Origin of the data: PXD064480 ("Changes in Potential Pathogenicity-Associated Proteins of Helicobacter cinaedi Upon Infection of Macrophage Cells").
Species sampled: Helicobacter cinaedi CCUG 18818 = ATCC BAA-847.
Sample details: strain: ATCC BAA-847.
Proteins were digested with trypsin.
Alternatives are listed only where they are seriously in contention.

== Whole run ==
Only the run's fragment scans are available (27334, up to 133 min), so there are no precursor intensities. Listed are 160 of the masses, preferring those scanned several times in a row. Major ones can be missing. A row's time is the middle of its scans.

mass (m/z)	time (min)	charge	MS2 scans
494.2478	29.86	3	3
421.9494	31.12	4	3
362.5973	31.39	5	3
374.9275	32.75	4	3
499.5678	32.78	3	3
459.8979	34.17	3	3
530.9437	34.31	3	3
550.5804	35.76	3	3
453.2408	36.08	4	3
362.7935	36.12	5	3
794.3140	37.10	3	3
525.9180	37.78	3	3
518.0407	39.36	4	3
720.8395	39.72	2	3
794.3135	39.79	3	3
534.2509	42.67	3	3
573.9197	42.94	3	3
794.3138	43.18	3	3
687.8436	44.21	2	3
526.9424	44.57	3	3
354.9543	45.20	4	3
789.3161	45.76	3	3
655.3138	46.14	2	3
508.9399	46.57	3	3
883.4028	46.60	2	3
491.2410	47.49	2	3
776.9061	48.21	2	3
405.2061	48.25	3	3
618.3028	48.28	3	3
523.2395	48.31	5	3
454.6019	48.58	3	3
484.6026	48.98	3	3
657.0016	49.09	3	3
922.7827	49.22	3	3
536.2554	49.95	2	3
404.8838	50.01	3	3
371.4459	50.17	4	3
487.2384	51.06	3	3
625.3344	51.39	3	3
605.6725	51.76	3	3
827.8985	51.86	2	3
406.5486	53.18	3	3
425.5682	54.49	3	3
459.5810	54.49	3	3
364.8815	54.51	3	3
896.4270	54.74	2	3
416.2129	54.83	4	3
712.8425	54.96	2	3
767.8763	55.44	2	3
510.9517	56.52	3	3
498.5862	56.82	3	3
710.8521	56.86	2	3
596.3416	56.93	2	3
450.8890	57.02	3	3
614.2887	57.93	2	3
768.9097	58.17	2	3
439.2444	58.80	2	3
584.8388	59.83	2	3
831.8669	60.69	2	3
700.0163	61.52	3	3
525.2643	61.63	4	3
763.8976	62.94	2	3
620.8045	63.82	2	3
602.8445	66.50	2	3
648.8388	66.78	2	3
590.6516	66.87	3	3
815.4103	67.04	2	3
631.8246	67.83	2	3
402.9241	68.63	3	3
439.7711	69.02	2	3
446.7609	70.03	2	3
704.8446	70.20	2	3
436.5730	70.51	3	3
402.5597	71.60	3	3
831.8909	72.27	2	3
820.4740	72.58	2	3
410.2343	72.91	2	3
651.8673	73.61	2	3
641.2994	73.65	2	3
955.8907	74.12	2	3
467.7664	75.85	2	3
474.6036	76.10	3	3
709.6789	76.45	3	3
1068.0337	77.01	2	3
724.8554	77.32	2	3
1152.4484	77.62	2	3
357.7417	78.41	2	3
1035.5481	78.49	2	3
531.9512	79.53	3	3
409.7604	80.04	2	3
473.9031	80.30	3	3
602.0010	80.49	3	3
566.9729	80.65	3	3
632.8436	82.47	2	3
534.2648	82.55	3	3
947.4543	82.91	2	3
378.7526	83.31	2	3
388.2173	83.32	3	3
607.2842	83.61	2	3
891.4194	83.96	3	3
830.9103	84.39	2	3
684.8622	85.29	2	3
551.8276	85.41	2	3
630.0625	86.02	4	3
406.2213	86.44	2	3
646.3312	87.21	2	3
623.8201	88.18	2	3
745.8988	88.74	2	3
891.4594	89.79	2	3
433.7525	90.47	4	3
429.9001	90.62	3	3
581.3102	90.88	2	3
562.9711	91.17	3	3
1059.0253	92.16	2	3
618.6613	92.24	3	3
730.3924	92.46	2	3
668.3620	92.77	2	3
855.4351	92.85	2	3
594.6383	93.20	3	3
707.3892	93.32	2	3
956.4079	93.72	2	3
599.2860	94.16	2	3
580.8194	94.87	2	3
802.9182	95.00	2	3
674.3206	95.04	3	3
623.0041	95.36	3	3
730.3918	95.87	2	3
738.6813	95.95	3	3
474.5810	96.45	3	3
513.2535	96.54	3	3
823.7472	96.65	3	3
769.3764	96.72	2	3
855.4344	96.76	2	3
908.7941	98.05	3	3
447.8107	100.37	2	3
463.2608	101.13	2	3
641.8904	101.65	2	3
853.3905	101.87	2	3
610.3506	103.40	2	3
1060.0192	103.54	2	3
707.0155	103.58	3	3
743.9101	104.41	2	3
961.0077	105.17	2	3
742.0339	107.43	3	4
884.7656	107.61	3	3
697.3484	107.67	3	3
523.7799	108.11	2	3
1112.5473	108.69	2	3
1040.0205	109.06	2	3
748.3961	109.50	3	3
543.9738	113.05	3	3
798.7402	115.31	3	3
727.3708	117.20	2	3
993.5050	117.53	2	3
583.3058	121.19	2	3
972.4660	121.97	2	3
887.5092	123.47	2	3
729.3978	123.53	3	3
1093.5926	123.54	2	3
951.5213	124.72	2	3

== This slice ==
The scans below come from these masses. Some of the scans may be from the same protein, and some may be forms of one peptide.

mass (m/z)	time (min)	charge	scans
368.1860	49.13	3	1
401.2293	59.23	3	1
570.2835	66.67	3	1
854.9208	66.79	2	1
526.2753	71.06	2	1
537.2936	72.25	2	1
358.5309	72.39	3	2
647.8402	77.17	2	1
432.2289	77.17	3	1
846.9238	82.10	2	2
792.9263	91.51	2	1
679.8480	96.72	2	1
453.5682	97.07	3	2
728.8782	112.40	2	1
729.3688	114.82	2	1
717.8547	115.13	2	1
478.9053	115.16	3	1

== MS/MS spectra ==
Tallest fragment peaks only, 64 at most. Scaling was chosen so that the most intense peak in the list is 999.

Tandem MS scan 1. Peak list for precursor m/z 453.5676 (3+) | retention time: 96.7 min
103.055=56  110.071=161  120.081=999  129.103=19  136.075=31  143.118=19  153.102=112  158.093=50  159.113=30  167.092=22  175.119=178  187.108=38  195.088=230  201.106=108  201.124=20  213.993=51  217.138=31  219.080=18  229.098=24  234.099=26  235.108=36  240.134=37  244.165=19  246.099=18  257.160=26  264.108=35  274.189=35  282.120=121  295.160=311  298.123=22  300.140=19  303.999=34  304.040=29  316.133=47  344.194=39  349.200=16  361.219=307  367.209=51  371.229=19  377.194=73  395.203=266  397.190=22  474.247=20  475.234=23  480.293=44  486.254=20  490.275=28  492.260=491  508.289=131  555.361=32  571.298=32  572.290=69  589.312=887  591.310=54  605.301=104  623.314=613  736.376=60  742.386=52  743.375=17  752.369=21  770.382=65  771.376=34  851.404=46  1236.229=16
Fragment matches:
y1 +R: 175.119
y2 +V: 274.189
y3 +S: 361.219
y4 +M: 492.260
y5 +P: 589.312
y5++: 295.160
y6 +F: 736.376
y7 +D: 851.404
b2 +HG: 195.088
b3 +S: 282.120
b4 +L: 395.203
b5 +L: 508.289
b6 +D: 623.314
b7 +F: 770.382
y1-NH3: 158.093
y2-NH3: 257.160
y3-NH3: 344.194
y4-H2O: 474.247
y4-NH3: 475.234
y5-H2O: 571.298
y5-NH3: 572.290
b3-H2O: 264.108
b4-H2O: 377.194
b5-H2O: 490.275
b6-H2O: 605.301
b7-H2O: 752.369
a2: 167.092
a4: 367.209
a5: 480.293
a7: 742.386
int(SV-CO): 159.113
int(SV): 187.108
int(PM-CO): 201.106
int(SL): 201.124
int(MS): 219.080
int(PM): 229.098
int(PMS-H2O): 298.123
int(PMS): 316.133
int(GSLL): 371.229
immonium H: 110.071
immonium F: 120.081
Best hit: HGSLLDFPMSVR - high, 99%
From: Probable malate:quinone oxidoreductase (mqo, A0AAI8QH39)

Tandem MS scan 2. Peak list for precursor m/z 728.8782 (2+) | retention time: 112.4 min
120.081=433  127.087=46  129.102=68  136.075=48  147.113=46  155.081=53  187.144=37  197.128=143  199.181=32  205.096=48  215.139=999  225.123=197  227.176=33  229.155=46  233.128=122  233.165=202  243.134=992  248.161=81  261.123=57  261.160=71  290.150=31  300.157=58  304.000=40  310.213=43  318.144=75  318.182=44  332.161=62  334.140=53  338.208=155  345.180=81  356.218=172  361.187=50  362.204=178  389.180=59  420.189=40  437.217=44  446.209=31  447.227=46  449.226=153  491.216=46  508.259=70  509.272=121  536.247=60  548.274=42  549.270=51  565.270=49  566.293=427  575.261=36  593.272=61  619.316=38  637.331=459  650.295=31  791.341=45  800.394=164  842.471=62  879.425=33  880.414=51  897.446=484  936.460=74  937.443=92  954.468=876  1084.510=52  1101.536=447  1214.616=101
Fragment matches:
y1 +K: 147.113
y2 +T: 248.161
y3 +N: 362.204
y4 +F: 509.272
y5 +G: 566.293
y6 +A: 637.331
y7 +Y: 800.394
y8 +P: 897.446
y8++: 449.226
y9 +G: 954.468
y10 +F: 1101.536
y11 +L: 1214.616
b2 +EL: 243.134
b3 +L: 356.218
y1-H2O: 129.102
y3-NH3: 345.180
y5-NH3: 549.270
y6-H2O: 619.316
y8-NH3: 880.414
y9-H2O: 936.460
y9-NH3: 937.443
y10-NH3: 1084.510
b2-H2O: 225.123
b3-H2O: 338.208
a2: 215.139
int(GP-CO): 127.087
int(GP): 155.081
int(LL-CO): 199.181
int(FG): 205.096
int(LL): 227.176
int(PY-CO): 233.128
int(LF-CO): 233.165
int(PY): 261.123
int(LF): 261.160
int(GPY): 318.144
int(LFG): 318.182
int(PYA): 332.161
int(GPYA): 389.180
int(GFNT): 420.189
int(PYAGF): 536.247
int(PYAGFN): 650.295
immonium F: 120.081
immonium Y: 136.075
Best hit: ELLFGPYAGFNTK - high, 99%
From: Probable malate:quinone oxidoreductase (mqo, A0AAI8QH39)

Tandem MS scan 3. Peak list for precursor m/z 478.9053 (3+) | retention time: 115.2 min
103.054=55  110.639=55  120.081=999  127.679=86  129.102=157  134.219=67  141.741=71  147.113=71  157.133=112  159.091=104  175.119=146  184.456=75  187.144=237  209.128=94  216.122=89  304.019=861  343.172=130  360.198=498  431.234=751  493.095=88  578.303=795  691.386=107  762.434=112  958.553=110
Fragment matches:
y1 +R: 175.119
y3 +GQ: 360.198
y4 +A: 431.234
y4++: 216.122
y5 +F: 578.303
y6 +L: 691.386
y3-NH3: 343.172
immonium F: 120.081
immonium W: 159.091
Best hit: LEDWEALFAGQR - high, 99%
From: Probable malate:quinone oxidoreductase (mqo, A0AAI8QH39)

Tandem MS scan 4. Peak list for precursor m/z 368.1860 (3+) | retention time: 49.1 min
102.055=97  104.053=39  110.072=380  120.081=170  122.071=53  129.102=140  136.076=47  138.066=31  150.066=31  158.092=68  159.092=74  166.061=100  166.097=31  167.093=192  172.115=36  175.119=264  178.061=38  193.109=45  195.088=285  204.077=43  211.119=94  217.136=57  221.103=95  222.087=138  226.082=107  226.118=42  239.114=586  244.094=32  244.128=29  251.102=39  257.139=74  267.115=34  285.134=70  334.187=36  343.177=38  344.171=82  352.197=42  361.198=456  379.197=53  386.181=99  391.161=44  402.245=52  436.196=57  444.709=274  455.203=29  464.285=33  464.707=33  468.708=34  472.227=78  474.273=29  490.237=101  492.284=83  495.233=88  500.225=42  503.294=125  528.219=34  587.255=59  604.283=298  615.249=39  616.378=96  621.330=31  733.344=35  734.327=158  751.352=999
Fragment matches:
y1 +R: 175.119
y2 +W: 361.198
y3 +E: 490.237
y4 +N: 604.283
y5 +F: 751.352
y6++ +H: 444.709
y7++ +T: 495.233
b3 +ITH: 352.197
y1-NH3: 158.092
y2-NH3: 344.171
y3-H2O: 472.227
y4-NH3: 587.255
y5-H2O: 733.344
y5-NH3: 734.327
y6-NH3++: 436.196
b3-H2O: 334.187
int(TH-CO): 211.119
int(TH-H2O): 221.103
int(NE-H2O): 226.082
int(TH): 239.114
int(NE): 244.094
int(HF-CO): 257.139
int(HF): 285.134
int(THF): 386.181
int(FNE): 391.161
int(THFN): 500.225
int(HFNE): 528.219
immonium E: 102.055
immonium H: 110.072
immonium F: 120.081
immonium W: 159.092
Best hit: ITHFNEWR - high, 99%
From: Probable malate:quinone oxidoreductase (mqo, A0AAI8QH39)

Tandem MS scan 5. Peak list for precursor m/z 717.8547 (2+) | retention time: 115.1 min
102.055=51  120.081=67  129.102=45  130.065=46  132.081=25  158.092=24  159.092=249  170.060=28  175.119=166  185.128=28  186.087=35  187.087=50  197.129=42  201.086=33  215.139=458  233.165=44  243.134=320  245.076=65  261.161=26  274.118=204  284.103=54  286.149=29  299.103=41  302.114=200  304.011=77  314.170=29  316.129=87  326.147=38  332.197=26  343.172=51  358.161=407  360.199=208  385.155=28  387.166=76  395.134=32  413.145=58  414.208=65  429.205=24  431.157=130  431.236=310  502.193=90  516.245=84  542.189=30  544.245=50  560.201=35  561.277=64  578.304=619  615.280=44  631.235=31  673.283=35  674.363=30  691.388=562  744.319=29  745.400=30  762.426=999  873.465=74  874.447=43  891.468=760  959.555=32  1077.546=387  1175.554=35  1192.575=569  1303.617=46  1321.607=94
The same neutral mass as scan 3, in a different charge state and at about the same time. Recurring here: that scan's y1, y3, y4, y5 and y6.
Fragment matches:
y1 +R: 175.119
y3 +GQ: 360.199
y4 +A: 431.236
y5 +F: 578.304
y6 +L: 691.388
y7 +A: 762.426
y8 +E: 891.468
y9 +W: 1077.546
y10 +D: 1192.575
y11 +E: 1321.607
b2 +LE: 243.134
b3 +D: 358.161
b4 +W: 544.245
b5 +E: 673.283
b6 +A: 744.319
y1-NH3: 158.092
y2-NH3: 286.149
y3-NH3: 343.172
y4-NH3: 414.208
y5-NH3: 561.277
y6-NH3: 674.363
y7-NH3: 745.400
y8-H2O: 873.465
y8-NH3: 874.447
y10-NH3: 1175.554
y11-H2O: 1303.617
a2: 215.139
a4: 516.245
int(AL): 185.128
int(GQ): 186.087
int(EA): 201.086
int(LF-CO): 233.165
int(ED): 245.076
int(LF): 261.161
int(DW-CO): 274.118
int(DW): 302.114
int(EAL): 314.170
int(WE): 316.129
int(ALF): 332.197
int(WEA): 387.166
int(EDW-H2O): 413.145
int(EDW): 431.157
int(DWEA): 502.193
int(EDWE): 560.201
immonium E: 102.055
immonium F: 120.081
immonium W: 159.092
Best hit: LEDWEALFAGQR - high, 99%
From: Probable malate:quinone oxidoreductase (mqo, A0AAI8QH39)

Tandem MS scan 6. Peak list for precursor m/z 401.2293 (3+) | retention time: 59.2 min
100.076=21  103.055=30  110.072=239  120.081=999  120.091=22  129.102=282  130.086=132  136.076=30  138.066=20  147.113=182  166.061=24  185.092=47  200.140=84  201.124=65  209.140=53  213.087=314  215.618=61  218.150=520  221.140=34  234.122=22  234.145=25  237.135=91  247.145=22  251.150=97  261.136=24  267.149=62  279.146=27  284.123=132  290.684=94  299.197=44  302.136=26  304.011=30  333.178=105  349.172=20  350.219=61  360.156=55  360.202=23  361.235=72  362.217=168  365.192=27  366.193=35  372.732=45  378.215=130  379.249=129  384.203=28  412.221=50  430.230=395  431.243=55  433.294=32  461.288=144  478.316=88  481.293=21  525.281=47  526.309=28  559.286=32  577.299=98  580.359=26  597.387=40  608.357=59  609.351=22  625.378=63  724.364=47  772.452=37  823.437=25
Fragment matches:
y1 +K: 147.113
y2 +A: 218.150
y3 +D: 333.178
y4 +P: 430.230
y4++: 215.618
y5 +F: 577.299
y6 +F: 724.364
y7 +V: 823.437
y7++: 412.221
b3 +KLH: 379.249
b4 +V: 478.316
b5 +F: 625.378
b6 +F: 772.452
y1-H2O: 129.102
y1-NH3: 130.086
y2-H2O: 200.140
y2-NH3: 201.124
y5-H2O: 559.286
b3-H2O: 361.235
b3-NH3: 362.217
b4-NH3: 461.288
b5-NH3: 608.357
b6-NH3++: 378.215
a5: 597.387
int(PD-CO): 185.092
int(HV-CO): 209.140
int(PD): 213.087
int(HV): 237.135
int(VF): 247.145
int(LH): 251.150
int(PDA): 284.123
int(LHV): 350.219
int(FPD): 360.156
int(HVF): 384.203
immonium H: 110.072
immonium F: 120.081
Best hit: KLHVFFPDAK - high, 99%
From: Probable malate:quinone oxidoreductase (mqo, A0AAI8QH39)

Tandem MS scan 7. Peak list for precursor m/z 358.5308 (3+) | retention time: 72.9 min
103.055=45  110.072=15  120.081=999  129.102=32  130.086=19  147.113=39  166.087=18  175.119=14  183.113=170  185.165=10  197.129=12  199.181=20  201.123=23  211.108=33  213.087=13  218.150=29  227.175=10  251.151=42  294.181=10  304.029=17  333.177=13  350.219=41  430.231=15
Against scan 6, this peptide measures about 128.10 Da lighter. The peaks in common include scan 6's y1, y2, y3 and y4. Shifted by that mass: that scan's b3 to 251.151 (b2 here), b4 to 350.219 (b3 here).
Fragment matches:
y1 +K: 147.113
y2 +A: 218.150
y3 +D: 333.177
y4 +P: 430.231
b2 +LH: 251.151
b3 +V: 350.219
y1-H2O: 129.102
y1-NH3: 130.086
y2-NH3: 201.123
int(PD): 213.087
immonium H: 110.072
immonium F: 120.081
Best hit: LHVFFPDAK - high, 99%
From: Probable malate:quinone oxidoreductase (mqo, A0AAI8QH39)

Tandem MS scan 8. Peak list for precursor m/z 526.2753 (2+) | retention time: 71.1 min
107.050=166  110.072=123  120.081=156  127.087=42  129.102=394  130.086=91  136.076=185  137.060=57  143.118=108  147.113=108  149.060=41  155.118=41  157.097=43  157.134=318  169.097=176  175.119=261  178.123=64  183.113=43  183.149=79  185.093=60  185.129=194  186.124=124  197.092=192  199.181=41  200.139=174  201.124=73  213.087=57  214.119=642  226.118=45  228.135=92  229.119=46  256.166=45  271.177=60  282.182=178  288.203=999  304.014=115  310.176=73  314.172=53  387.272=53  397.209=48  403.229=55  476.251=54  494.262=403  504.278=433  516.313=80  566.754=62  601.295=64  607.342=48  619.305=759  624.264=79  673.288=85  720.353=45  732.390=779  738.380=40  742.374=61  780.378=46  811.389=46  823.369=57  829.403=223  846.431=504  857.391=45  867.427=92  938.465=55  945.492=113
Fragment matches:
y1 +K: 147.113
y2 +Y: 310.176
y3 +S: 397.209
y4 +P: 494.262
y5 +I: 607.342
y6 +M: 738.380
y7 +E: 867.427
y8 +A: 938.465
b2 +LA: 185.129
b3 +E: 314.172
b7: 742.374
y1-H2O: 129.102
y1-NH3: 130.086
y4-H2O: 476.251
a2: 157.134
immonium Y: 136.076
Best hit: LAEMIPSYK - fairly high, 90%
From: Probable malate:quinone oxidoreductase (mqo, A0AAI8QH39)

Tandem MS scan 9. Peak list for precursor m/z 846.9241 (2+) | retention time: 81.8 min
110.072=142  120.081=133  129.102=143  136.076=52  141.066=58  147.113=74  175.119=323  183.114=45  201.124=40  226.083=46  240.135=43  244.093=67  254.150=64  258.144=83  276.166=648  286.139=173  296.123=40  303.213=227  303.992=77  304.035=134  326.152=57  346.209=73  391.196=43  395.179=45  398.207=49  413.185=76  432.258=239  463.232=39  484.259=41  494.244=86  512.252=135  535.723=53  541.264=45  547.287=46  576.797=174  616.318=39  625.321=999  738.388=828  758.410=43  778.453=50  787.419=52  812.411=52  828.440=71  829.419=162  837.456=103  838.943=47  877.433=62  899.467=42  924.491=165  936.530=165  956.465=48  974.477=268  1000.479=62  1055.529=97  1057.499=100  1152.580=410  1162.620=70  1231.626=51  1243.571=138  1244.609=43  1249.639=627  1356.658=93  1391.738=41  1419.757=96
Fragment matches:
y1 +R: 175.119
y2 +T: 276.166
y3 +D: 391.196
y6 +PHL: 738.388
y7 +V: 837.456
y8 +S: 924.491
y9 +M: 1055.529
y10 +P: 1152.580
y10++: 576.797
y11 +P: 1249.639
y11++: 625.321
b6: 541.264
y11-H2O: 1231.626
y11-H2O++: 616.318
b2-H2O: 141.066
b3-H2O: 254.150
int(SI-H2O): 183.114
int(SI): 201.124
int(SIG-H2O): 240.135
int(SIG): 258.144
int(IGD): 286.139
int(PPM): 326.152
int(PPMS): 413.185
int(PHLD): 463.232
int(PPMSV): 512.252
immonium H: 110.072
Best hit: ASIGDPPMSVPHLDTR - high, 99%
From: Probable malate:quinone oxidoreductase (mqo, A0AAI8QH39)

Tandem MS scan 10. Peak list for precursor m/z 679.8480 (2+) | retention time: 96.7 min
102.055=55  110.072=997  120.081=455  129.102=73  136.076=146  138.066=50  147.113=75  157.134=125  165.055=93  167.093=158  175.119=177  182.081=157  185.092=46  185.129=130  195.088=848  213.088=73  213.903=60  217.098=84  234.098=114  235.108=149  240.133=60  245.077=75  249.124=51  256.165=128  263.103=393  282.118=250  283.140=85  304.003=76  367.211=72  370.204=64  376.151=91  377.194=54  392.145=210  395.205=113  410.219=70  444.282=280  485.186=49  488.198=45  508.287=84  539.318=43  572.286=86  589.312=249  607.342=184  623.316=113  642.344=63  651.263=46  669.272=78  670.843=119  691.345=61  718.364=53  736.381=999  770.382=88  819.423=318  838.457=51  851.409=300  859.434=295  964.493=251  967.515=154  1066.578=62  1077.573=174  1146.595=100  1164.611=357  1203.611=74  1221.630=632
Same neutral mass as scan 1, at another charge and at about the same time. Recurring here: that scan's b4, b5, b6, b7, y1, y5, y6 and y7.
Fragment matches:
y1 +R: 175.119
y5: 589.312
y6 +F: 736.381
y7 +D: 851.409
y8 +L: 964.493
y9 +L: 1077.573
y10 +S: 1164.611
y11 +G: 1221.630
b2 +HG: 195.088
b3 +S: 282.118
b4 +L: 395.205
b5 +L: 508.287
b6 +D: 623.316
b7 +F: 770.382
y5-NH3: 572.286
y6-H2O: 718.364
y10-H2O: 1146.595
y11-H2O: 1203.611
b4-H2O: 377.194
a2: 167.093
a4: 367.211
prec-H2O++: 670.843
int(DF-CO): 235.108
int(DF): 263.103
immonium H: 110.072
immonium F: 120.081
Best hit: HGSLLDFPMSVR - high, 99%
From: Probable malate:quinone oxidoreductase (mqo, A0AAI8QH39)

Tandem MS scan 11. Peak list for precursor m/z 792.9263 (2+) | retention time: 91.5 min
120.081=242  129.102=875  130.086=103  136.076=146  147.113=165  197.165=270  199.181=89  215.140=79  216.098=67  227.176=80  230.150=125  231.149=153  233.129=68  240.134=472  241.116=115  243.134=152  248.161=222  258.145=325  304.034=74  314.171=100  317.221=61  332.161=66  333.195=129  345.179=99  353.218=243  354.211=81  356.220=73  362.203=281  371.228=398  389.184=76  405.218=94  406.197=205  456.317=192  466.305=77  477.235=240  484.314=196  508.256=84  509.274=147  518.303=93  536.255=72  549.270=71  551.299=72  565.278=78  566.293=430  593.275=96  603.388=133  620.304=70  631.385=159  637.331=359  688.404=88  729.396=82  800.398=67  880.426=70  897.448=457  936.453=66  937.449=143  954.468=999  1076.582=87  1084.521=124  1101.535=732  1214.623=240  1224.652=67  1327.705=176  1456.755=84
Compared with scan 2, the neutral mass is about 128.10 Da heavier. Shared peaks include that scan's y4, y5, y6, y7, y8, y9, y10 and y11. Shifted by that mass: that scan's b2 to 371.228 (b3 here), b3 to 484.314 (b4 here).
Fragment matches:
y1 +K: 147.113
y2 +T: 248.161
y3 +N: 362.203
y4 +F: 509.274
y5 +G: 566.293
y6 +A: 637.331
y7 +Y: 800.398
y8 +P: 897.448
y9 +G: 954.468
y10 +F: 1101.535
y11 +L: 1214.623
y12 +L: 1327.705
y13 +E: 1456.755
b2 +KE: 258.145
b3 +L: 371.228
b4 +L: 484.314
b5 +F: 631.385
b6 +G: 688.404
b10: 1076.582
y1-H2O: 129.102
y1-NH3: 130.086
y3-NH3: 345.179
y5-NH3: 549.270
y6-NH3: 620.304
y8-NH3: 880.426
y9-H2O: 936.453
y9-NH3: 937.449
b2-H2O: 240.134
b2-NH3: 241.116
b3-H2O: 353.218
b4-H2O: 466.305
a2: 230.150
a4: 456.317
a5: 603.388
int(LL-CO): 199.181
int(EL-CO): 215.140
int(NT): 216.098
int(LL): 227.176
int(EL): 243.134
int(PYA): 332.161
int(ELL): 356.220
int(GPYA): 389.184
int(PYAGF): 536.255
immonium F: 120.081
immonium Y: 136.076
Best hit: KELLFGPYAGFNTK - high, 99%
From: Probable malate:quinone oxidoreductase (mqo, A0AAI8QH39)

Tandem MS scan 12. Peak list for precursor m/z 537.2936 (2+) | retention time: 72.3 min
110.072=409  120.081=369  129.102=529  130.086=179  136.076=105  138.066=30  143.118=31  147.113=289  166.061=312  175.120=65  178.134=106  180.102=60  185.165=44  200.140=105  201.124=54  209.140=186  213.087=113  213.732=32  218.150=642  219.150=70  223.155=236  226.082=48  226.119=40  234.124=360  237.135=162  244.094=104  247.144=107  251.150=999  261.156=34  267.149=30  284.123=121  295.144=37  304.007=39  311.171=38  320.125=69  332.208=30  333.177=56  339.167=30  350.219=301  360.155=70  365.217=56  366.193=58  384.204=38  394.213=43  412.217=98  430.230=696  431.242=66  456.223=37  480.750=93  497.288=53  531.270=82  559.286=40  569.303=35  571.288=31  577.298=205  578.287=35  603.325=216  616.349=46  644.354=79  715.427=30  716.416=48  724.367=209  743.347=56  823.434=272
The same neutral mass as scan 7, in a different charge state. The peaks in common include that scan's b2, b3, y1, y2, y3 and y4.
Fragment matches:
y1 +K: 147.113
y2 +A: 218.150
y3 +D: 333.177
y4 +P: 430.230
y5 +F: 577.298
y6 +F: 724.367
y7 +V: 823.434
y7++: 412.217
y8++ +H: 480.750
b2 +LH: 251.150
b3 +V: 350.219
b4 +F: 497.288
b5 +F: 644.354
y1-H2O: 129.102
y1-NH3: 130.086
y2-H2O: 200.140
y2-NH3: 201.124
y5-H2O: 559.286
b3-H2O: 332.208
a2: 223.155
int(HV-CO): 209.140
int(PD): 213.087
int(VF-CO): 219.150
int(HV): 237.135
int(VF): 247.144
int(FF-CO): 267.149
int(PDA): 284.123
int(FF): 295.144
int(FPD): 360.155
int(HVF): 384.204
int(VFF): 394.213
int(HVFF): 531.270
immonium H: 110.072
immonium F: 120.081
Best hit: LHVFFPDAK - high, 99%
From: Probable malate:quinone oxidoreductase (mqo, A0AAI8QH39)

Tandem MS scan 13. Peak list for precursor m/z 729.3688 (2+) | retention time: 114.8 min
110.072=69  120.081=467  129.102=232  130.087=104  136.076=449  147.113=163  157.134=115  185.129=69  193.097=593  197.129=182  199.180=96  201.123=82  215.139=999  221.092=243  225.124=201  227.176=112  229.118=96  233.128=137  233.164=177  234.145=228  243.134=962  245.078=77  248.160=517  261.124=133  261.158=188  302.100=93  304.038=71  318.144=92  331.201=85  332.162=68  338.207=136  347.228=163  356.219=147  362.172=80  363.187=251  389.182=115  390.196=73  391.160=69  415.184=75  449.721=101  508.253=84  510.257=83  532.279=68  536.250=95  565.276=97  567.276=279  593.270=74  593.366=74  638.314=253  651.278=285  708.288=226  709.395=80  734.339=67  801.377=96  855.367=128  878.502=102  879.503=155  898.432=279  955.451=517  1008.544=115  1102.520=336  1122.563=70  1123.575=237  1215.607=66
Relative to scan 2, this peptide measures about 0.98 Da heavier. Recurring here: that scan's b2, b3, y1 and y2. Moved by the same mass: scan 2's y3 to 363.187, y4 to 510.257, y5 to 567.276, y6 to 638.314, y7 to 801.377.
Fragment matches:
y1 +K: 147.113
y2 +T: 248.160
y3 +N(+0.98): 363.187
y4 +F: 510.257
y5 +G: 567.276
y6 +A: 638.314
y7 +Y: 801.377
y8 +P: 898.432
y8++: 449.721
y9 +G: 955.451
y10 +F: 1102.520
y11 +L: 1215.607
b2 +EL: 243.134
b3 +L: 356.219
y1-H2O: 129.102
y1-NH3: 130.087
b2-H2O: 225.124
b3-H2O: 338.207
a2: 215.139
int(LL-CO): 199.180
int(LL): 227.176
int(PY-CO): 233.128
int(LF-CO): 233.164
int(PY): 261.124
int(LF): 261.158
int(GPY): 318.144
int(PYA): 332.162
int(GPYA): 389.182
int(AGFN(+0.98)): 391.160
int(PYAGF): 536.250
int(PYAGFN(+0.98)): 651.278
immonium F: 120.081
immonium Y: 136.076
Best hit: ELLFGPYAGFN(+0.98)TK - high, 99%
From: Probable malate:quinone oxidoreductase (mqo, A0AAI8QH39)

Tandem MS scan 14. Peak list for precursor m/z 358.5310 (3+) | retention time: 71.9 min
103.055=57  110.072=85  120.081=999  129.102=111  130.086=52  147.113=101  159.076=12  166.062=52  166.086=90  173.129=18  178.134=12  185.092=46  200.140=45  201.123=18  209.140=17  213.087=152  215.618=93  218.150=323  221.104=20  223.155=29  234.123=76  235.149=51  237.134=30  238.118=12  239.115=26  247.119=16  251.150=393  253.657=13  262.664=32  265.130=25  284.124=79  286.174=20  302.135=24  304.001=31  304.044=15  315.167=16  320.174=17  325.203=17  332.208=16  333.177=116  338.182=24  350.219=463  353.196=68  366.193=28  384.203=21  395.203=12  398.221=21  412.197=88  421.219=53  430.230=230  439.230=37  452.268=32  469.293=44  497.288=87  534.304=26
Same precursor as scan 7. Recurring here: scan 7's b2, b3, y1, y2, y3 and y4.
Fragment matches:
y1 +K: 147.113
y2 +A: 218.150
y3 +D: 333.177
y4 +P: 430.230
y4++: 215.618
b2 +LH: 251.150
b3 +V: 350.219
b4 +F: 497.288
y1-H2O: 129.102
y1-NH3: 130.086
y2-H2O: 200.140
y2-NH3: 201.123
y3-H2O: 315.167
b3-H2O: 332.208
a2: 223.155
a4: 469.293
int(PD-CO): 185.092
int(HV-CO): 209.140
int(PD): 213.087
int(HV): 237.134
int(PDA): 284.124
int(HVF): 384.203
immonium H: 110.072
immonium F: 120.081
Best hit: LHVFFPDAK - high, 99%
From: Probable malate:quinone oxidoreductase (mqo, A0AAI8QH39)

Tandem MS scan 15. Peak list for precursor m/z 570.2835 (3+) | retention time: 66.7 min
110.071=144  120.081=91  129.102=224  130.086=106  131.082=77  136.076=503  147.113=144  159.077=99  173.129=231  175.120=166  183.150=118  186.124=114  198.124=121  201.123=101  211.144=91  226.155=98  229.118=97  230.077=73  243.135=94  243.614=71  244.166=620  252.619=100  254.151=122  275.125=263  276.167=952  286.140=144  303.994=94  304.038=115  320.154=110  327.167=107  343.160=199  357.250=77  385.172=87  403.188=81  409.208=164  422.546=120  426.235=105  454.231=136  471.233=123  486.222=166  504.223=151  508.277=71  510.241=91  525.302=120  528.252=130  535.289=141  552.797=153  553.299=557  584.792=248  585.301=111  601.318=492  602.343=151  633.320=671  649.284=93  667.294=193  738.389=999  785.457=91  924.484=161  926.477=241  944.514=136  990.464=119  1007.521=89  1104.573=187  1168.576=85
Against scan 9, the neutral mass is about 16.00 Da heavier. Recurring here: scan 9's y1, y2, y6 and y8. Shifted by that mass, divided by the ion's charge: that scan's y10 to 1168.576, y10++ to 584.792, y11++ to 633.320.
Fragment matches:
y1 +R: 175.120
y2 +T: 276.167
y6: 738.389
y8 +SV: 924.484
y10 +PM(+15.99): 1168.576
y10++: 584.792
y11++ +P: 633.320
b2 +AS: 159.077
y8-NH3++: 454.231
y9-CH4SO: 1007.521
y10-CH4SO: 1104.573
y10-CH4SO++: 552.797
y11-CH4SO++: 601.318
b3-H2O: 254.151
a2: 131.082
a3: 244.166
int(IGD): 286.140
int(PPM(+15.99)SV): 528.252
immonium H: 110.071
Best hit: ASIGDPPM(+15.99)SVPHLDTR - fairly high, 85%
From: Probable malate:quinone oxidoreductase (mqo, A0AAI8QH39)

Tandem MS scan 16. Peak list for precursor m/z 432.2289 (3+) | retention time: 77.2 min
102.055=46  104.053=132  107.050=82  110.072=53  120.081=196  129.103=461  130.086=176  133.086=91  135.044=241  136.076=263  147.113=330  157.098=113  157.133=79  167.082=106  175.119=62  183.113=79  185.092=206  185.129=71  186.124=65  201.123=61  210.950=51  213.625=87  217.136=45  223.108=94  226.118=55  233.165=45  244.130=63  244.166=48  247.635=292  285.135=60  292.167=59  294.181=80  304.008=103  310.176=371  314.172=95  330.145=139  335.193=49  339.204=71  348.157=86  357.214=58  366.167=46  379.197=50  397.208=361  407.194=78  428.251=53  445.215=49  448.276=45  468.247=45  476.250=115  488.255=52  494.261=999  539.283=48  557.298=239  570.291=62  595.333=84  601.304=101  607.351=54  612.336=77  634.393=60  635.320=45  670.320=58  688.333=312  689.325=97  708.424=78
Compared with scan 8, the neutral mass is about 243.13 Da heavier. The peaks in common include scan 8's y1, y2, y3, y4 and y5. Shifted by that mass: scan 8's b2 to 428.251 (b4 here), b3 to 557.298 (b5 here).
Fragment matches:
y1 +K: 147.113
y2 +Y: 310.176
y3 +S: 397.208
y4 +P: 494.261
y4++: 247.635
y5 +I: 607.351
b2 +DK: 244.130
b3 +L: 357.214
b4 +A: 428.251
b5 +E: 557.298
b6 +M: 688.333
y1-H2O: 129.103
y1-NH3: 130.086
y2-H2O: 292.167
y3-H2O: 379.197
y4-H2O: 476.250
b2-H2O: 226.118
b3-H2O: 339.204
b5-H2O: 539.283
b6-H2O: 670.320
int(PS-CO): 157.098
int(LA-CO): 157.133
int(PS-H2O): 167.082
int(PS): 185.092
int(LA): 185.129
int(LAE): 314.172
int(PSY-H2O): 330.145
int(PSY): 348.157
int(LAEM): 445.215
immonium E: 102.055
immonium M: 104.053
immonium Y: 136.076
Best hit: DKLAEMIPSYK - high, 99%
From: Probable malate:quinone oxidoreductase (mqo, A0AAI8QH39)

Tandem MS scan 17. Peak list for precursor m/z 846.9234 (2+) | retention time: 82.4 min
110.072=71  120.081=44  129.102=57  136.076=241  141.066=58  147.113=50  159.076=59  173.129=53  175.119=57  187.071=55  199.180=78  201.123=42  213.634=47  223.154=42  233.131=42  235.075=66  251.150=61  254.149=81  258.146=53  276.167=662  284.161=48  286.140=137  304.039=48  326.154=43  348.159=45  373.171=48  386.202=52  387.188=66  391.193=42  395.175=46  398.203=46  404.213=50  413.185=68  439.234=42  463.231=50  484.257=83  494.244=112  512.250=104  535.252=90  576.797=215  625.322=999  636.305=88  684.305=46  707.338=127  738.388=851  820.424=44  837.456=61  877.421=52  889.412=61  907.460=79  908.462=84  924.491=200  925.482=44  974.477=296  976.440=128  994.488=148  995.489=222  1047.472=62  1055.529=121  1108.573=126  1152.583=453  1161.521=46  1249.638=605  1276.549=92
The same precursor as scan 9. Shared peaks include that scan's y6, y7, y8, y9, y10, y10++, y11 and y11++.
Fragment matches:
y1 +R: 175.119
y2 +T: 276.167
y3 +D: 391.193
y6 +PHL: 738.388
y7 +V: 837.456
y8 +S: 924.491
y9 +M: 1055.529
y10 +P: 1152.583
y10++: 576.797
y11 +P: 1249.638
y11++: 625.322
b2 +AS: 159.076
y7-NH3: 820.424
y8-NH3: 907.460
b2-H2O: 141.066
b3-H2O: 254.149
int(SI-CO): 173.129
int(SI): 201.123
int(HL-CO): 223.154
int(HL): 251.150
int(SIG): 258.146
int(SVP): 284.161
int(IGD): 286.140
int(PPM): 326.154
int(SIGD): 373.171
int(PPMS): 413.185
int(PHLD): 463.231
int(PPMSV): 512.250
immonium H: 110.072
y8-NH3 13C: 908.462
Best hit: ASIGDPPMSVPHLDTR - high, 99%
From: Probable malate:quinone oxidoreductase (mqo, A0AAI8QH39)

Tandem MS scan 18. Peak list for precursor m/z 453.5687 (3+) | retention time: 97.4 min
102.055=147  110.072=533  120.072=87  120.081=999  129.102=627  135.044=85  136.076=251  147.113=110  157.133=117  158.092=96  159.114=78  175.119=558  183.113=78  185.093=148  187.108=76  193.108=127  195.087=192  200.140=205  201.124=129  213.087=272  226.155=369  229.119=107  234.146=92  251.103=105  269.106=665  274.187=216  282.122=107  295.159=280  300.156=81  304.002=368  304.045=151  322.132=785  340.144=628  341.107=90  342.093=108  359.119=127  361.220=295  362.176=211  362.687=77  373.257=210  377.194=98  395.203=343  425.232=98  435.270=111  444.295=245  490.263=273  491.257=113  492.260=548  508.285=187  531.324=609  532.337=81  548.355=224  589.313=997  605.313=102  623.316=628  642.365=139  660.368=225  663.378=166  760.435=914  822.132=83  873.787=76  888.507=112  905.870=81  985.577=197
The same neutral mass as scan 10, at another charge. The peaks in common include scan 10's b2, b3, b4, b5, b6, y1 and y5.
Fragment matches:
y1 +R: 175.119
y2 +V: 274.187
y3 +S: 361.220
y4 +M: 492.260
y5 +P: 589.313
y5++: 295.159
b2 +HG: 195.087
b3 +S: 282.122
b4 +L: 395.203
b5 +L: 508.285
b6 +D: 623.316
y1-NH3: 158.092
b4-H2O: 377.194
immonium H: 110.072
immonium F: 120.081
Best hit: HGSLLDFPMSVR - high, 99%
From: Probable malate:quinone oxidoreductase (mqo, A0AAI8QH39)

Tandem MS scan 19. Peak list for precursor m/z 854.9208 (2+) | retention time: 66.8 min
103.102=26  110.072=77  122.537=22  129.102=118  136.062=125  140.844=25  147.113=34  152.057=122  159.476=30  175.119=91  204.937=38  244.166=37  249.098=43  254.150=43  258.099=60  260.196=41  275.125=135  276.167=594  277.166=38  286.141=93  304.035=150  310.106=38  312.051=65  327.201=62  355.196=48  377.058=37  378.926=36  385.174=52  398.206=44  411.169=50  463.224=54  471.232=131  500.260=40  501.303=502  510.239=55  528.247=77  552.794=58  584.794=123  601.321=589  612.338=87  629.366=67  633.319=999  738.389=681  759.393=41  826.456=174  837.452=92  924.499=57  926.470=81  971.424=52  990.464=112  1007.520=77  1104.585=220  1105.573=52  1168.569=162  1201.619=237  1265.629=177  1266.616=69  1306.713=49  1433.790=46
The same neutral mass as scan 15, in a different charge state and at about the same time. Recurring here: scan 15's y1, y2, y6, y10, y10++ and y11++.
Fragment matches:
y1 +R: 175.119
y2 +T: 276.167
y6: 738.389
y7 +V: 837.452
y10 +PM(+15.99)S: 1168.569
y10++: 584.794
y11 +P: 1265.629
y11++: 633.319
y9-CH4SO: 1007.520
y10-CH4SO: 1104.585
y10-CH4SO++: 552.794
y11-CH4SO++: 601.321
b3-H2O: 254.150
a3: 244.166
int(IGD): 286.141
int(PPM(+15.99)SV): 528.247
immonium H: 110.072
Best hit: ASIGDPPM(+15.99)SVPHLDTR - fairly high, 90%
From: Probable malate:quinone oxidoreductase (mqo, A0AAI8QH39)

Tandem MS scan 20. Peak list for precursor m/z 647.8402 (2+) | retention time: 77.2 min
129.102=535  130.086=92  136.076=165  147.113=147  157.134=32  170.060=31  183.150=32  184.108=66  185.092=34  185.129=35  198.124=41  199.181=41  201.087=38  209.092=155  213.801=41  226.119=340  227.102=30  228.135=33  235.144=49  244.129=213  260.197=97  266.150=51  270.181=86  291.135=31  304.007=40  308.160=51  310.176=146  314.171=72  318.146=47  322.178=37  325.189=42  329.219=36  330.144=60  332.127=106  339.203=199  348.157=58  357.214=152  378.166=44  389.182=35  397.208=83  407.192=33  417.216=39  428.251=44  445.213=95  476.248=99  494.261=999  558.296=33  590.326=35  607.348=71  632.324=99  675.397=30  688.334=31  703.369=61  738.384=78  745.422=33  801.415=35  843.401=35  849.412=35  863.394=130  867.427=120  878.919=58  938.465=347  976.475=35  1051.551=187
The same neutral mass as scan 16, in a different charge state and at about the same time. The peaks in common include that scan's b3, b4, b6, y1, y2, y3, y4 and y5.
Fragment matches:
y1 +K: 147.113
y2 +Y: 310.176
y3 +S: 397.208
y4 +P: 494.261
y5 +I: 607.348
y6 +M: 738.384
y7 +E: 867.427
y8 +A: 938.465
y9 +L: 1051.551
y10++ +K: 590.326
b2 +DK: 244.129
b3 +L: 357.214
b4 +A: 428.251
b6 +EM: 688.334
b7 +I: 801.415
y1-H2O: 129.102
y1-NH3: 130.086
y4-H2O: 476.248
y7-H2O: 849.412
b2-H2O: 226.119
b2-NH3: 227.102
b3-H2O: 339.203
a3: 329.219
int(LA-CO): 157.134
int(PS): 185.092
int(LA): 185.129
int(AE): 201.087
int(LAE): 314.171
int(PSY-H2O): 330.144
int(AEM): 332.127
int(PSY): 348.157
int(LAEM): 445.213
immonium Y: 136.076
Best hit: DKLAEMIPSYK - high, 99%
From: Probable malate:quinone oxidoreductase (mqo, A0AAI8QH39)

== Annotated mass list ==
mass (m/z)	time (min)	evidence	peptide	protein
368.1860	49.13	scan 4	ITHFNEWR	mqo
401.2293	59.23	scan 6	KLHVFFPDAK	mqo
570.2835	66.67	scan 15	ASIGDPPM(+15.99)SVPHLDTR	mqo
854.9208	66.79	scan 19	ASIGDPPM(+15.99)SVPHLDTR	mqo
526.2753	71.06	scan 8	LAEMIPSYK	mqo
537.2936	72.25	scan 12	LHVFFPDAK	mqo
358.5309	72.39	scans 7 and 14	LHVFFPDAK	mqo
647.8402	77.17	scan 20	DKLAEMIPSYK	mqo
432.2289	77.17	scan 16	DKLAEMIPSYK	mqo
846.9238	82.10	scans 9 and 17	ASIGDPPMSVPHLDTR	mqo
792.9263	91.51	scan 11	KELLFGPYAGFNTK	mqo
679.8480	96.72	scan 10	HGSLLDFPMSVR	mqo
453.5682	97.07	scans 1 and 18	HGSLLDFPMSVR	mqo
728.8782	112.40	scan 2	ELLFGPYAGFNTK	mqo
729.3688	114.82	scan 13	ELLFGPYAGFN(+0.98)TK	mqo
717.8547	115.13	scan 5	LEDWEALFAGQR	mqo
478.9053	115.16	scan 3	LEDWEALFAGQR	mqo

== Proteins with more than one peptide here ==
- Scans 1, 2, 3, 4, 5, 6, 7, 8, 9, 10, 11, 12, 13, 14, 15, 16, 17, 18, 19 and 20: 10 peptides of Probable malate:quinone oxidoreductase (mqo, A0AAI8QH39). These scans cover residues 288-303, 309-322, 326-337, 372-393, 457-467 and 474-481 of its 495 residues.